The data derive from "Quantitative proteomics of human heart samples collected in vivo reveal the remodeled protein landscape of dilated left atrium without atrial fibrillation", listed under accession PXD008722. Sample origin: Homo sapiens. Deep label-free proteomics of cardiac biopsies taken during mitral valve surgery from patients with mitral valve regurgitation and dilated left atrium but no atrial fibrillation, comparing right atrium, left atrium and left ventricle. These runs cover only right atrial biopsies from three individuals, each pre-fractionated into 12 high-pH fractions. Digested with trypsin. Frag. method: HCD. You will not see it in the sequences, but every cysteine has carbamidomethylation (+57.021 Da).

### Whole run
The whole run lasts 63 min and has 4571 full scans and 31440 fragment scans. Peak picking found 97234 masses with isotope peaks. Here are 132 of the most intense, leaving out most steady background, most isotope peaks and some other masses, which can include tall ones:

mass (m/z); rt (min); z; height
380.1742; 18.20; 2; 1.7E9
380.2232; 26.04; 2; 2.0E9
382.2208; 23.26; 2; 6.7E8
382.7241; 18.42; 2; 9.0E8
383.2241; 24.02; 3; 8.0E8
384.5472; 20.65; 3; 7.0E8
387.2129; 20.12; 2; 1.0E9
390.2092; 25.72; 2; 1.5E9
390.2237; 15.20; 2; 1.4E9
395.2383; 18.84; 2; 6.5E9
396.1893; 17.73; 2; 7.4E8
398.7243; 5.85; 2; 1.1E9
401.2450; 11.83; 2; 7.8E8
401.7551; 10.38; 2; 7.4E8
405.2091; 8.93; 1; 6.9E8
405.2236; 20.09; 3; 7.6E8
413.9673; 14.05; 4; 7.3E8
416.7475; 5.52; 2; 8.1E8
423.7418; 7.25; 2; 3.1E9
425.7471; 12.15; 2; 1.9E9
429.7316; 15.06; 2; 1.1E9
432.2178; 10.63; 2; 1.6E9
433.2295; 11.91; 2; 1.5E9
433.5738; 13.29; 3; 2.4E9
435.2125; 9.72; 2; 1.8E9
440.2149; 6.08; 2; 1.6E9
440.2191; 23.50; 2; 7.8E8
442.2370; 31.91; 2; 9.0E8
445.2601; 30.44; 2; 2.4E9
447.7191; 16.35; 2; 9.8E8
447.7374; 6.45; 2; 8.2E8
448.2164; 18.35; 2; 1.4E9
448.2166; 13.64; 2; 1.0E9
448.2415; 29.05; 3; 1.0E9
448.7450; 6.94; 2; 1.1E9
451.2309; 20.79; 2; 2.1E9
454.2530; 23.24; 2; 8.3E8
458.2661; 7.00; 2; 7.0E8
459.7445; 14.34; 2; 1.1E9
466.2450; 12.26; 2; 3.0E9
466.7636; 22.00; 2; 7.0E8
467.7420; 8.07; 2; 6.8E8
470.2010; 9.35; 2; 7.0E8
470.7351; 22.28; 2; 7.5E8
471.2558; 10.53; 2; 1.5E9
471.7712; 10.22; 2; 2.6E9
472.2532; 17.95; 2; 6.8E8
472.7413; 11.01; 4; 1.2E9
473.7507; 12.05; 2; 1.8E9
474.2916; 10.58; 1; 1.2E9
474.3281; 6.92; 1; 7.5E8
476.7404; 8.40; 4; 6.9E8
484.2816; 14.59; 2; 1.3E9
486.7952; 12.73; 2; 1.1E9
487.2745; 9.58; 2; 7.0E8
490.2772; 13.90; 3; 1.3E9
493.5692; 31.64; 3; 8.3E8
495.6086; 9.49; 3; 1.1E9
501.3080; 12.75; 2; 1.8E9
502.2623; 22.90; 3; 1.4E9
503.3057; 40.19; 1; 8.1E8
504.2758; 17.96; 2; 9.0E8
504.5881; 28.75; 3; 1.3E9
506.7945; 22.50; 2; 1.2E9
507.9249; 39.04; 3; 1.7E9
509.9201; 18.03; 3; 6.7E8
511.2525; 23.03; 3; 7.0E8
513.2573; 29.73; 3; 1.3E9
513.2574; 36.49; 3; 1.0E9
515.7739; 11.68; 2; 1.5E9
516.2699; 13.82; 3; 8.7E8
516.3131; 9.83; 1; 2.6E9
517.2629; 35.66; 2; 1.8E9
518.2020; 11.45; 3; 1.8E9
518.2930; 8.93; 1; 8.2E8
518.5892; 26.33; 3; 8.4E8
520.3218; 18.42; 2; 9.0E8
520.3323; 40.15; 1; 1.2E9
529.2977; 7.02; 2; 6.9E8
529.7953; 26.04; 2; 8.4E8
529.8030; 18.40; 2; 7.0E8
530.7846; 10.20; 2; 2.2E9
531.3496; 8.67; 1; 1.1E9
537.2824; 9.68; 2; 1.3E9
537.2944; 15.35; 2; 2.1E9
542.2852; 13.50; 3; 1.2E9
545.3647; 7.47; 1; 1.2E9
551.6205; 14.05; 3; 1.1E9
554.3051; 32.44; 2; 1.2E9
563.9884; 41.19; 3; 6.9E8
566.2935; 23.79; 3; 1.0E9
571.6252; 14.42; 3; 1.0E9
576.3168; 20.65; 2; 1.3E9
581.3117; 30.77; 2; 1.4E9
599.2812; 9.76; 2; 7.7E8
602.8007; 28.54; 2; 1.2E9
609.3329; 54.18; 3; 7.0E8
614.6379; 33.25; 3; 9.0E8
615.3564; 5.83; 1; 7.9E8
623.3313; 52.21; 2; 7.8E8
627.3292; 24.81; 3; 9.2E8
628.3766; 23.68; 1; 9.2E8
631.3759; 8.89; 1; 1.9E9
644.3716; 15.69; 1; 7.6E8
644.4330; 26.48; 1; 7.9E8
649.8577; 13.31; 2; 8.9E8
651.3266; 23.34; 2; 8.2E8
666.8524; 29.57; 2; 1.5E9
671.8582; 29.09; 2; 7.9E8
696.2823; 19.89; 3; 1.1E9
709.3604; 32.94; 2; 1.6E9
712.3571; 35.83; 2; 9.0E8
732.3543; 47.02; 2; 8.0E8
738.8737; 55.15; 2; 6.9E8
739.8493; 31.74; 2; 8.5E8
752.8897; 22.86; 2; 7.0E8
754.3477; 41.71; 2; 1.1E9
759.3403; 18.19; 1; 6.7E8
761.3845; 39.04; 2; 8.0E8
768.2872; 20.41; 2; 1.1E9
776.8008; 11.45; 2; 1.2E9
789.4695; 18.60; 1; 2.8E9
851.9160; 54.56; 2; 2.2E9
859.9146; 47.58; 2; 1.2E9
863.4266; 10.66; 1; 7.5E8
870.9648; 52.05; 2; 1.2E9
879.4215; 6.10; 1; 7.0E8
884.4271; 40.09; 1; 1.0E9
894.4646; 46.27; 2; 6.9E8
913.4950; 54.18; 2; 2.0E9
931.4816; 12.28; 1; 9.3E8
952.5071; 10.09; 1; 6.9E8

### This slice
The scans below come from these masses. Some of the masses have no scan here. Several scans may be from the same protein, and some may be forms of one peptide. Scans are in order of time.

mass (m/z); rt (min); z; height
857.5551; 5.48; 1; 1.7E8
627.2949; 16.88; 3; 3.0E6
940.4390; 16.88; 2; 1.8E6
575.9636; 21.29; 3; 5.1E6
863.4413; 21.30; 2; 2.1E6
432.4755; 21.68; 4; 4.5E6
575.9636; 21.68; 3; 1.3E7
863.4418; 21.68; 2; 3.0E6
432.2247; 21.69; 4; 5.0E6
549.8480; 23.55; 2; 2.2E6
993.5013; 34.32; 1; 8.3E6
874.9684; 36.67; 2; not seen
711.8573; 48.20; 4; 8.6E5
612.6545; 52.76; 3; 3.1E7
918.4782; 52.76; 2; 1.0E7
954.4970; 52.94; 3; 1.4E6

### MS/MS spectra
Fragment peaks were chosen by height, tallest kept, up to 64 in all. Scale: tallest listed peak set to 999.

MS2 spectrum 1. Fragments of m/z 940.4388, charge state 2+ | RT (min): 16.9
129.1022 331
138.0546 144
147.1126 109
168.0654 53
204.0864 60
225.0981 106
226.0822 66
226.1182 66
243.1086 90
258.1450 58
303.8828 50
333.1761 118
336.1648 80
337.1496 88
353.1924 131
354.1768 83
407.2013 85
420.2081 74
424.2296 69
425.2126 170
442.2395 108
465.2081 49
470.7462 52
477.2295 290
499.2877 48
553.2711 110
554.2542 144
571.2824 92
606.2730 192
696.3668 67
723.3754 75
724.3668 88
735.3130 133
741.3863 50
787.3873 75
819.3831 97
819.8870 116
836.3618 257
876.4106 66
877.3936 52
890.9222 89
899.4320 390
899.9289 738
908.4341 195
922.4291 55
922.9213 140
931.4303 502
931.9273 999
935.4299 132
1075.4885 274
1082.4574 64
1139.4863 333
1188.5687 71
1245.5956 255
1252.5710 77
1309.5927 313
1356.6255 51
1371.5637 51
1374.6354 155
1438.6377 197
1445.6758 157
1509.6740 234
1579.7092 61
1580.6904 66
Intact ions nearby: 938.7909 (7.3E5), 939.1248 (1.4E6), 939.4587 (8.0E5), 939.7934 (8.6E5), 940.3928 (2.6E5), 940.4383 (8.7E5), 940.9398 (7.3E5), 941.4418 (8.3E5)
ID: QNKAEGLGM(ox)VTEEGSGEK
Assignment confidence: 0.99
Protein: Ryanodine receptor 2 (RYR2, Q92736)
Peak identities: 147.1126 = y1; 333.1761 = y3; 420.2081 = y4; 477.2295 = y5; 606.2730 = y6; 735.3130 = y7; 836.3618 = y8; 935.4299 = y9; 1082.4574 = y10; 1139.4863 = y11; 1252.5710 = y12; 1309.5927 = y13; 1438.6377 = y14; 1509.6740 = y15; 819.3831 = y16^2; 876.4106 = y17^2; 243.1086 = b2; 442.2395 = b4; 571.2824 = b5; 741.3863 = b7; 129.1022 = y1-H2O; 258.1450 = y2-H2O; 1075.4885 = y11-CH4SO; 1188.5687 = y12-CH4SO; 1245.5956 = y13-CH4SO; 1374.6354 = y14-CH4SO; 1445.6758 = y15-CH4SO; 787.3873 = y16-CH4SO^2; 225.0981 = b2-H2O; 226.0822 = b2-NH3; 353.1924 = b3-H2O; 354.1768 = b3-NH3; 424.2296 = b4-H2O; 425.2126 = b4-NH3; 553.2711 = b5-H2O; 554.2542 = b5-NH3; 723.3754 = b7-H2O; 724.3668 = b7-NH3; 908.4341 = p-CH4SO^2; 931.4303 = p-H2O^2; 931.9273 = p-NH3^2; 819.8870 = y16^2 isotope

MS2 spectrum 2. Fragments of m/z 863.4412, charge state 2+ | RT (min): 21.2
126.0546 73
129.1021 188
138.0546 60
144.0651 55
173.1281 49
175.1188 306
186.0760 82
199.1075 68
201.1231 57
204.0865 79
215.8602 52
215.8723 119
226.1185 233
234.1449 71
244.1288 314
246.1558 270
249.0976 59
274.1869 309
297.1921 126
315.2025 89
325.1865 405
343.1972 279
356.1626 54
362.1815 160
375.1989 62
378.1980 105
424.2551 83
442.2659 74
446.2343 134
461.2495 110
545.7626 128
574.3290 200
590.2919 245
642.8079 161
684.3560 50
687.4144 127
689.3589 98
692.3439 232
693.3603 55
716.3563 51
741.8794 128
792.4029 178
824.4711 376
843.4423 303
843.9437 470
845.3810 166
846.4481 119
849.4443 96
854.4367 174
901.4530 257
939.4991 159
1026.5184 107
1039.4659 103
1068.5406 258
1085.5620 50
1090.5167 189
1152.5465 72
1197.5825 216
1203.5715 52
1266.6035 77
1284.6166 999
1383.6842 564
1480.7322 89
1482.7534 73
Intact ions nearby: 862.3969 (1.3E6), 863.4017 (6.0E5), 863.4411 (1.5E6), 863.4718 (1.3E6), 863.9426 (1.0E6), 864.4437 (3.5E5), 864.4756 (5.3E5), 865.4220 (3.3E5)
ID: AATVVSEEDHLKAEAR
Assignment confidence: 0.99
Protein: Ryanodine receptor 2 (RYR2, Q92736)
Peak identities: 175.1188 = y1; 246.1558 = y2; 375.1989 = y3; 446.2343 = y4; 574.3290 = y5; 687.4144 = y6; 824.4711 = y7; 939.4991 = y8; 1068.5406 = y9; 1197.5825 = y10; 1284.6166 = y11; 642.8079 = y11^2; 1383.6842 = y12; 692.3439 = y12^2; 1482.7534 = y13; 741.8794 = y13^2; 792.4029 = y14^2; 244.1288 = b3; 343.1972 = b4; 442.2659 = b5; 1039.4659 = b10; 1152.5465 = b11; 1480.7322 = b14; 461.2495 = y8-H2O^2; 590.2919 = y10-H2O^2; 1266.6035 = y11-H2O; 226.1185 = b3-H2O; 325.1865 = b4-H2O; 424.2551 = b5-H2O; 315.2025 = a4; 854.4367 = p-H2O^2; 173.1281 = TV-CO internal; 201.1231 = TV internal

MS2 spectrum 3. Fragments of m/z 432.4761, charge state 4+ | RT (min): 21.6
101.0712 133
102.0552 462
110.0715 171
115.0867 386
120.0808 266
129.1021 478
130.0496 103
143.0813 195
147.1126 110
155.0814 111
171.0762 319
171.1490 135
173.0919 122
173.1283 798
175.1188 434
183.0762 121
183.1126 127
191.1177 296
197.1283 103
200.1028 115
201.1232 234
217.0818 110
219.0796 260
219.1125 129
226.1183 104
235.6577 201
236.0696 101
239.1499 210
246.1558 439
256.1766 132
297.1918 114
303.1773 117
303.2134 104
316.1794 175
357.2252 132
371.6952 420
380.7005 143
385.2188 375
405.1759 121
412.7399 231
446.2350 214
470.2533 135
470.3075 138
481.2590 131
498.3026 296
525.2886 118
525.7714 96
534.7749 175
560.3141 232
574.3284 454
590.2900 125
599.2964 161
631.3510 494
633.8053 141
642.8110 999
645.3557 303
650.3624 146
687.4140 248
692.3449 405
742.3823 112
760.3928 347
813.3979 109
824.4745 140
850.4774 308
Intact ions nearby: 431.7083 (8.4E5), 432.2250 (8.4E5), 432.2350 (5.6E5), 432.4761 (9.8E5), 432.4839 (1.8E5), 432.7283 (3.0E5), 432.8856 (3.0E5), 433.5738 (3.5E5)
ID: AATVVSEEDHLKAEAR with an M+1 precursor
Assignment confidence: 0.99
Protein: Ryanodine receptor 2 (RYR2, Q92736)
Peak identities: 175.1188 = y1; 246.1558 = y2; 446.2350 = y4; 574.3284 = y5; 687.4140 = y6; 824.4745 = y7; 412.7399 = y7^2; 470.2533 = y8^2; 534.7749 = y9^2; 599.2964 = y10^2; 642.8110 = y11^2; 692.3449 = y12^2; 143.0813 = b2; 525.7714 = y9-H2O^2; 590.2900 = y10-H2O^2; 633.8053 = y11-H2O^2; 226.1183 = b3-H2O; 115.0867 = a2; 102.0552 = imm. E; 110.0715 = imm. H

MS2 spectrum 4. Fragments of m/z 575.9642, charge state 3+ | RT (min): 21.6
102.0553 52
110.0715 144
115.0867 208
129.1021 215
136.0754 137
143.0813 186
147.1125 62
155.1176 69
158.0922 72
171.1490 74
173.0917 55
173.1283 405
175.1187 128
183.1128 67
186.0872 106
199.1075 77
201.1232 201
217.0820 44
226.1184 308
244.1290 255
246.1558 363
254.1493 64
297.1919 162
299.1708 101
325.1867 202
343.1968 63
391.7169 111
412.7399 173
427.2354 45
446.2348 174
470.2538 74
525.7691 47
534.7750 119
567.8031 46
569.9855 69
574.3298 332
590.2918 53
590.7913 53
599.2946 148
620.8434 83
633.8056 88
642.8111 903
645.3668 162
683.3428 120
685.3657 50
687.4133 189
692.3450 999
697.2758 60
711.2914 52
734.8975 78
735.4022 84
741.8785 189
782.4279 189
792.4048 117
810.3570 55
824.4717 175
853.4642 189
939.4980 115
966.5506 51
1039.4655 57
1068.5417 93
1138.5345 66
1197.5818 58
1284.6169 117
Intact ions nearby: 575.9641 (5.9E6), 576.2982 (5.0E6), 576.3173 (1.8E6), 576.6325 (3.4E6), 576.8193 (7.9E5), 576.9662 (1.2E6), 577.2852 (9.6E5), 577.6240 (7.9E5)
The same neutral mass as scan 2, in a different charge state and at about the same time. Recurring here: scan 2's y8, y9, y10, y11, y11^2, y12^2, y13^2 and y14^2.
ID: AATVVSEEDHLKAEAR
Assignment confidence: 0.99
Protein: Ryanodine receptor 2 (RYR2, Q92736)
Peak identities: 175.1187 = y1; 246.1558 = y2; 446.2348 = y4; 574.3298 = y5; 687.4133 = y6; 824.4717 = y7; 412.7399 = y7^2; 939.4980 = y8; 470.2538 = y8^2; 1068.5417 = y9; 534.7750 = y9^2; 1197.5818 = y10; 599.2946 = y10^2; 1284.6169 = y11; 642.8111 = y11^2; 692.3450 = y12^2; 741.8785 = y13^2; 792.4048 = y14^2; 143.0813 = b2; 244.1290 = b3; 343.1968 = b4; 1039.4655 = b10; 158.0922 = y1-NH3; 525.7691 = y9-H2O^2; 590.2918 = y10-H2O^2; 633.8056 = y11-H2O^2; 683.3428 = y12-H2O^2; 226.1184 = b3-H2O; 325.1867 = b4-H2O; 115.0867 = a2; 173.0917 = AT internal; 173.1283 = TV-CO internal; 183.1128 = TV-H2O internal; 201.1232 = TV internal; 217.0820 = SE internal; 102.0553 = imm. E; 110.0715 = imm. H; 590.7913 = y10-H2O^2 isotope
Another precursor seems to contribute: NALAHALQSAR, charge 2, m/z 576.32; its peaks: 186.0872 = b2; 299.1708 = b3; 645.3668 = y6; 782.4279 = y7; 853.4642 = y8; 966.5506 = y9

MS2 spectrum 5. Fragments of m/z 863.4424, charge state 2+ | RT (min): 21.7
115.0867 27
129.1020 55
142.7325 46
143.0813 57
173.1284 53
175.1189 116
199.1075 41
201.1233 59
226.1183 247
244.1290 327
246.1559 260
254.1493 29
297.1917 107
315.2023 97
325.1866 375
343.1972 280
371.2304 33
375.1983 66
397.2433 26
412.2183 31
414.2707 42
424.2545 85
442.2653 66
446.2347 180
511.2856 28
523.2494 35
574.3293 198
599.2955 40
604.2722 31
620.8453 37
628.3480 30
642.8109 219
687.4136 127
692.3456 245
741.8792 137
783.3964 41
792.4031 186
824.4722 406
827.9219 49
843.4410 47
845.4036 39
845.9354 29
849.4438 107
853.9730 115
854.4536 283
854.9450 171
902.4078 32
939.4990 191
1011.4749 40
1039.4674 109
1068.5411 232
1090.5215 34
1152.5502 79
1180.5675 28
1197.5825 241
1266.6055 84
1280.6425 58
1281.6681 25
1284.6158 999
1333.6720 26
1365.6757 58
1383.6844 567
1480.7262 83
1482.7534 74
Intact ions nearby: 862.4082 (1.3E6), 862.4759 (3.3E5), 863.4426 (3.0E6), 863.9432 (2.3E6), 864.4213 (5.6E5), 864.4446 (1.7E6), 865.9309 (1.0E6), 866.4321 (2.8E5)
Same neutral mass as scan 4, at another charge and at about the same time. The peaks in common include scan 4's y9, y10, y10^2, y11, y11^2, y12^2, y13^2 and y14^2.
ID: AATVVSEEDHLKAEAR
Assignment confidence: 0.99
Protein: Ryanodine receptor 2 (RYR2, Q92736)
Peak identities: 175.1189 = y1; 246.1559 = y2; 375.1983 = y3; 446.2347 = y4; 574.3293 = y5; 687.4136 = y6; 824.4722 = y7; 939.4990 = y8; 1068.5411 = y9; 1197.5825 = y10; 599.2955 = y10^2; 1284.6158 = y11; 642.8109 = y11^2; 1383.6844 = y12; 692.3456 = y12^2; 1482.7534 = y13; 741.8792 = y13^2; 792.4031 = y14^2; 827.9219 = y15^2; 143.0813 = b2; 244.1290 = b3; 343.1972 = b4; 442.2653 = b5; 902.4078 = b9; 1039.4674 = b10; 1152.5502 = b11; 1280.6425 = b12; 1480.7262 = b14; 1180.5675 = y10-NH3; 1266.6055 = y11-H2O; 1365.6757 = y12-H2O; 783.3964 = y14-H2O^2; 226.1183 = b3-H2O; 325.1866 = b4-H2O; 424.2545 = b5-H2O; 511.2856 = b6-H2O; 1333.6720 = b13-H2O; 115.0867 = a2; 315.2023 = a4; 414.2707 = a5; 1011.4749 = a10; 173.1284 = TV-CO internal; 201.1233 = TV internal; 371.2304 = ATVV internal

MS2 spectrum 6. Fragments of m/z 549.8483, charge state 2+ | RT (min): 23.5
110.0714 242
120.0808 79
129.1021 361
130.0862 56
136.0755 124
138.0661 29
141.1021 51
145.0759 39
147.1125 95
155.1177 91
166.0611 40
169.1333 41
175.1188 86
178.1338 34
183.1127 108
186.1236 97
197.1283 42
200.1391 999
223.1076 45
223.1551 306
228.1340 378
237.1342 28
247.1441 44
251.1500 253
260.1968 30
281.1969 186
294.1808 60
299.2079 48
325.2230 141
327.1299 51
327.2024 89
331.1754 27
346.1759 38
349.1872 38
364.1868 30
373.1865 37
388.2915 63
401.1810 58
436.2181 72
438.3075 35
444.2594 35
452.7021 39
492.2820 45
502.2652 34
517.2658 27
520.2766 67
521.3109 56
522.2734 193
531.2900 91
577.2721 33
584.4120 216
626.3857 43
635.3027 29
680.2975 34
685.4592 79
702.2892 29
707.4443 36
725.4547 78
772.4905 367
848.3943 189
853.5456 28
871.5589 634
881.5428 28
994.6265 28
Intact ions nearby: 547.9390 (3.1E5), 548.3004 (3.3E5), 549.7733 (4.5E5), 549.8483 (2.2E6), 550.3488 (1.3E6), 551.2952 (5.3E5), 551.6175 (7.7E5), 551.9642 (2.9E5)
ID: NIVSTPVKIK
Assignment confidence: 0.99
Protein: Hydroxymethylglutaryl-CoA lyase, mitochondrial (HMGCL, P35914)
Peak identities: 147.1125 = y1; 260.1968 = y2; 388.2915 = y3; 584.4120 = y5; 685.4592 = y6; 772.4905 = y7; 871.5589 = y8; 228.1340 = b2; 327.2024 = b3; 129.1021 = y1-H2O; 130.0862 = y1-NH3; 853.5456 = y8-H2O; 200.1391 = a2; 299.2079 = a3; 169.1333 = PV-CO internal; 197.1283 = PV internal; 325.2230 = PVK internal; 438.3075 = PVKI internal

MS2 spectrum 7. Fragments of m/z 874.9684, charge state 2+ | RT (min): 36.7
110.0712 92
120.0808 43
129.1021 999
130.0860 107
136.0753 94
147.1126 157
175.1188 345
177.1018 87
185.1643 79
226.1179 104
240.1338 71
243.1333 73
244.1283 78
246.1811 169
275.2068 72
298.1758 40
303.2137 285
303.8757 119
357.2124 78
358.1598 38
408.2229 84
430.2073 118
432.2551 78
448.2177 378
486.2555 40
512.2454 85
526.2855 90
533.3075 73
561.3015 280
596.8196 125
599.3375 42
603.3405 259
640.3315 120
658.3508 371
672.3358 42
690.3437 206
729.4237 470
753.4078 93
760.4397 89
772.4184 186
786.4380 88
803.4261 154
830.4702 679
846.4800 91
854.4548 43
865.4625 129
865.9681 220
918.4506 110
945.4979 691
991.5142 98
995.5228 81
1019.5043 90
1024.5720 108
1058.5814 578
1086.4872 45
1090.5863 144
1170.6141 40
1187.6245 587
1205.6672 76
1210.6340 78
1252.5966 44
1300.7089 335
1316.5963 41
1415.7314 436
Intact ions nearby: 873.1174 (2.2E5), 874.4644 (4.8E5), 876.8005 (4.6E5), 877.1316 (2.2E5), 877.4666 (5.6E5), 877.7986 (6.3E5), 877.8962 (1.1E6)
ID: GFKDLELDTPSIEKR with an M+1 precursor
Assignment confidence: 0.99
Protein: Ryanodine receptor 2 (RYR2, Q92736)
Peak identities: 175.1188 = y1; 303.2137 = y2; 432.2551 = y3; 729.4237 = y6; 830.4702 = y7; 945.4979 = y8; 1058.5814 = y9; 1187.6245 = y10; 1300.7089 = y11; 1415.7314 = y12; 772.4184 = y13^2; 448.2177 = b4; 561.3015 = b5; 690.3437 = b6; 803.4261 = b7; 918.4506 = b8; 1019.5043 = b9; 430.2073 = b4-H2O; 672.3358 = b6-H2O; 177.1018 = a2; 533.3075 = a5; 865.4625 = p-H2O^2; 243.1333 = LE internal; 244.1283 = KD internal; 298.1758 = PSI internal; 357.2124 = KDL internal; 358.1598 = DLE internal; 486.2555 = KDLE internal; 120.0808 = imm. F; 865.9681 = p-H2O^2 isotope

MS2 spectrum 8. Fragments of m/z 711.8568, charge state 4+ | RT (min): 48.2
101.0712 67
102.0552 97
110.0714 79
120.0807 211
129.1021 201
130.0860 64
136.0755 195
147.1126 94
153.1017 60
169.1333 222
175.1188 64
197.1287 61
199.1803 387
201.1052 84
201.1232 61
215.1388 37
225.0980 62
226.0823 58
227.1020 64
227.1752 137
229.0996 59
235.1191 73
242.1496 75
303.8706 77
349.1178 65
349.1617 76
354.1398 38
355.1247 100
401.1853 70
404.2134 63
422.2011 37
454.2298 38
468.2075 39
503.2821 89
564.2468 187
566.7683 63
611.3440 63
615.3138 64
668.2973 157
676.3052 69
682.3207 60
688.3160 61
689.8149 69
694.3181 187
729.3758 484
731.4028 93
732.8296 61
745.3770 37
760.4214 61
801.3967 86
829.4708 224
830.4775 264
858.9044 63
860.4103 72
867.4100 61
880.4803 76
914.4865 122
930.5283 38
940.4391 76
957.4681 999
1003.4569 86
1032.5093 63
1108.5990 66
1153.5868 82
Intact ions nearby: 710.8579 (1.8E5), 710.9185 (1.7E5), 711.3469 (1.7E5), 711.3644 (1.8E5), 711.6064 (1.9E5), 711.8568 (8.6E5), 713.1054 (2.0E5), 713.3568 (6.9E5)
ID: LIPHNPNAGLSDLM(ox)SNPVPMPEVQEK with an M+1 precursor
Assignment confidence: 0.85
Protein: Ryanodine receptor 2 (RYR2, Q92736)
Peak identities: 147.1126 = y1; 404.2134 = y3; 503.2821 = y4; 729.3758 = y6; 860.4103 = y7; 957.4681 = y8; 1153.5868 = y10; 227.1752 = b2; 914.4865 = b9; 615.3138 = b12^2; 745.3770 = b14^2; 129.1021 = y1-H2O; 130.0860 = y1-NH3; 422.2011 = y7-NH3^2; 940.4391 = y8-NH3; 199.1803 = a2; 242.1496 = AGL internal; 349.1178 = M(ox)SN internal; 349.1617 = PHN internal; 454.2298 = PEVQ internal; 682.3207 = PMPEVQ internal; 101.0712 = imm. Q; 102.0552 = imm. E; 110.0714 = imm. H

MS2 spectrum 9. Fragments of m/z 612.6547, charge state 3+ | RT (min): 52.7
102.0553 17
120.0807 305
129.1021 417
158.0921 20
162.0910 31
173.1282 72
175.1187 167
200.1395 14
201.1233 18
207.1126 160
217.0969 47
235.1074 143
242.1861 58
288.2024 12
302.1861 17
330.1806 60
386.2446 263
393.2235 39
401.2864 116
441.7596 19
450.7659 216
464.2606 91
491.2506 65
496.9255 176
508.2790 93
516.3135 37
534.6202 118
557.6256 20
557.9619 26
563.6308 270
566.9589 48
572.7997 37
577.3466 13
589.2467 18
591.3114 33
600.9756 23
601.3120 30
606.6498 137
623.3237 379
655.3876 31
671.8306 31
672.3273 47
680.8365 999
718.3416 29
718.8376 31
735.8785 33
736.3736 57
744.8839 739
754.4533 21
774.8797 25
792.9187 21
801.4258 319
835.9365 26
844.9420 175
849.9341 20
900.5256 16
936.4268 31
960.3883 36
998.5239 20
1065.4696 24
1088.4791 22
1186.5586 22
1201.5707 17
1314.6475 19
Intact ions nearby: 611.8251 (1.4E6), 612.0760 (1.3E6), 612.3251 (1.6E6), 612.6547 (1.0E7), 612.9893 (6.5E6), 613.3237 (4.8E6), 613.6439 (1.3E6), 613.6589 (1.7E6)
ID: FSLKDTEDEVRDIIR
Assignment confidence: 0.99
Protein: Ryanodine receptor 2 (RYR2, Q92736)
Peak identities: 175.1187 = y1; 288.2024 = y2; 401.2864 = y3; 516.3135 = y4; 386.2446 = y6^2; 900.5256 = y7; 450.7659 = y7^2; 508.2790 = y8^2; 572.7997 = y9^2; 623.3237 = y10^2; 680.8365 = y11^2; 744.8839 = y12^2; 496.9255 = y12^3; 801.4258 = y13^2; 534.6202 = y13^3; 844.9420 = y14^2; 563.6308 = y14^3; 235.1074 = b2; 591.3114 = b5; 936.4268 = b8; 1065.4696 = b9; 718.3416 = b12^2; 774.8797 = b13^2; 158.0921 = y1-NH3; 655.3876 = y5-NH3; 754.4533 = y6-NH3; 441.7596 = y7-H2O^2; 998.5239 = y8-NH3; 671.8306 = y11-H2O^2; 672.3273 = y11-NH3^2; 735.8785 = y12-H2O^2; 736.3736 = y12-NH3^2; 792.9187 = y13-NH3^2; 835.9365 = y14-H2O^2; 217.0969 = b2-H2O; 330.1806 = b3-H2O; 207.1126 = a2; 606.6498 = p-H2O^3; 173.1282 = SL-CO internal; 201.1233 = SL internal; 242.1861 = LK internal; 102.0553 = imm. E; 120.0807 = imm. F; 718.8376 = b12^2 isotope

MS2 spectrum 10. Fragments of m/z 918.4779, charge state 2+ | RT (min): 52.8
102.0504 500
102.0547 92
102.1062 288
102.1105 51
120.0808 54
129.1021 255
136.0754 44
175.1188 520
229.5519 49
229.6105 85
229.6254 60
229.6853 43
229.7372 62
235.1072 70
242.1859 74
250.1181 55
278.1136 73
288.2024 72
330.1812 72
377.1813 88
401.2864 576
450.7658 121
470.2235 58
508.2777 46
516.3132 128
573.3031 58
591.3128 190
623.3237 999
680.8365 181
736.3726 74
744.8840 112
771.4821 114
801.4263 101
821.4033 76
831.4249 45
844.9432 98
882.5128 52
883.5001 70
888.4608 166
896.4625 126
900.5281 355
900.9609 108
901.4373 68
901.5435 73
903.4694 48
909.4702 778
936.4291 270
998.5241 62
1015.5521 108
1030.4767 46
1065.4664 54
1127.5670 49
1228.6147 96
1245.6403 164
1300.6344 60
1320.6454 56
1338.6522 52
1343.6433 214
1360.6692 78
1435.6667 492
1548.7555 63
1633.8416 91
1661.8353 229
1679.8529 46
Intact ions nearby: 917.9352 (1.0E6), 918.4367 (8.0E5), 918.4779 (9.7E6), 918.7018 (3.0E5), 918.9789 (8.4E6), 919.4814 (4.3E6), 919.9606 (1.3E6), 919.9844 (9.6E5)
Same neutral mass as scan 9, at another charge and at about the same time. The peaks in common include scan 9's y7, y7^2, y8^2, y10^2, y11^2, y12^2, y13^2 and y14^2.
ID: FSLKDTEDEVRDIIR
Assignment confidence: 0.99
Protein: Ryanodine receptor 2 (RYR2, Q92736)
Peak identities: 175.1188 = y1; 288.2024 = y2; 401.2864 = y3; 516.3132 = y4; 771.4821 = y6; 900.5281 = y7; 450.7658 = y7^2; 1015.5521 = y8; 508.2777 = y8^2; 1245.6403 = y10; 623.3237 = y10^2; 1360.6692 = y11; 680.8365 = y11^2; 744.8840 = y12^2; 801.4263 = y13^2; 844.9432 = y14^2; 235.1072 = b2; 591.3128 = b5; 821.4033 = b7; 936.4291 = b8; 1065.4664 = b9; 1320.6454 = b11; 1435.6667 = b12; 1548.7555 = b13; 1661.8353 = b14; 831.4249 = b14^2; 882.5128 = y7-H2O; 883.5001 = y7-NH3; 998.5241 = y8-NH3; 1127.5670 = y9-NH3; 1228.6147 = y10-NH3; 1343.6433 = y11-NH3; 736.3726 = y12-NH3^2; 330.1812 = b3-H2O; 573.3031 = b5-H2O; 1633.8416 = a14; 909.4702 = p-H2O^2; 242.1859 = LK internal; 102.0547 = imm. E; 120.0808 = imm. F

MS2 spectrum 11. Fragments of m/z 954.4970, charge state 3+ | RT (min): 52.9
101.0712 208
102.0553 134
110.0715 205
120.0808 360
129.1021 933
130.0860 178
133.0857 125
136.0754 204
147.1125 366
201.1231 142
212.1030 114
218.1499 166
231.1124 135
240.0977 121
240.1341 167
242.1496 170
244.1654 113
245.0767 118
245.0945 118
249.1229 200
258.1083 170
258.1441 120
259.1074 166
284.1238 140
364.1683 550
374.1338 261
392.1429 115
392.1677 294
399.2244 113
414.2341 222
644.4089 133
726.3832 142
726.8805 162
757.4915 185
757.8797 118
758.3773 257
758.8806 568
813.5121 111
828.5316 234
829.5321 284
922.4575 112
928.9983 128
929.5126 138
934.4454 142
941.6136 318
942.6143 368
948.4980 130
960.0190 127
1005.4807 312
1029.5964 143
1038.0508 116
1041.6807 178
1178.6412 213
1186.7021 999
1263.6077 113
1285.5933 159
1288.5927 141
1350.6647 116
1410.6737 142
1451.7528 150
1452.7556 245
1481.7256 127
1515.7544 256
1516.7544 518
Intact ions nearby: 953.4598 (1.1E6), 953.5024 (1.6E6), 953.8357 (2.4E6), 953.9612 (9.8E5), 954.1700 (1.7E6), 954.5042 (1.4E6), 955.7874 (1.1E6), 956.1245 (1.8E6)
ID: KLGN(deam)NCVFAPADVTSEKDVQTALALAK
Assignment confidence: 0.75
Other candidates: KLGNN(deam)CVFAPADVTSEKDVQTALALAK (confidence 0.10)
Protein: 3-hydroxyacyl-CoA dehydrogenase type-2 (HSD17B10, Q99714)
Peak identities for the first candidate: 147.1125 = y1; 218.1499 = y2; 1029.5964 = y10; 928.9983 = y18^2; 1038.0508 = y20^2; 414.2341 = b4; 934.4454 = b8; 1005.4807 = b9; 1288.5927 = b12; 129.1021 = y1-H2O; 130.0860 = y1-NH3; 201.1231 = y2-NH3; 948.4980 = p-H2O^3; 101.0712 = imm. Q; 102.0553 = imm. E; 120.0808 = imm. F

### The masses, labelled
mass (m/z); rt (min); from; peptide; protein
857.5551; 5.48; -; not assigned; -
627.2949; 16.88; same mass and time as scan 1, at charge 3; QNKAEGLGM(ox)VTEEGSGEK; RYR2
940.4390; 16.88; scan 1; QNKAEGLGM(ox)VTEEGSGEK; RYR2
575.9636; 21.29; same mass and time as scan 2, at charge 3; AATVVSEEDHLKAEAR; RYR2
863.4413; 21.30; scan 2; AATVVSEEDHLKAEAR; RYR2
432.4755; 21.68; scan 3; AATVVSEEDHLKAEAR with an M+1 precursor; RYR2
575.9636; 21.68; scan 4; AATVVSEEDHLKAEAR; RYR2
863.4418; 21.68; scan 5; AATVVSEEDHLKAEAR; RYR2
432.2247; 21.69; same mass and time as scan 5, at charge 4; AATVVSEEDHLKAEAR; RYR2
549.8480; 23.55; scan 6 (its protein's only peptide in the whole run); NIVSTPVKIK; HMGCL (rests on one peptide)
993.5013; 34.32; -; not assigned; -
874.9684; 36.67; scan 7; GFKDLELDTPSIEKR with an M+1 precursor; RYR2
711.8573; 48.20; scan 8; LIPHNPNAGLSDLM(ox)SNPVPMPEVQEK with an M+1 precursor; RYR2
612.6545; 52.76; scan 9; FSLKDTEDEVRDIIR; RYR2
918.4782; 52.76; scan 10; FSLKDTEDEVRDIIR; RYR2
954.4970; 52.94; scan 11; KLGN(deam)NCVFAPADVTSEKDVQTALALAK (site uncertain); HSD17B10

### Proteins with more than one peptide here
- Scans 1, 2, 3, 4, 5, 7, 8, 9 and 10: 5 peptides of Ryanodine receptor 2 (RYR2, Q92736). These scans cover residues 2906-2920, 3330-3345, 3496-3510, 3811-3828 and 4393-4418 of its 4967 residues.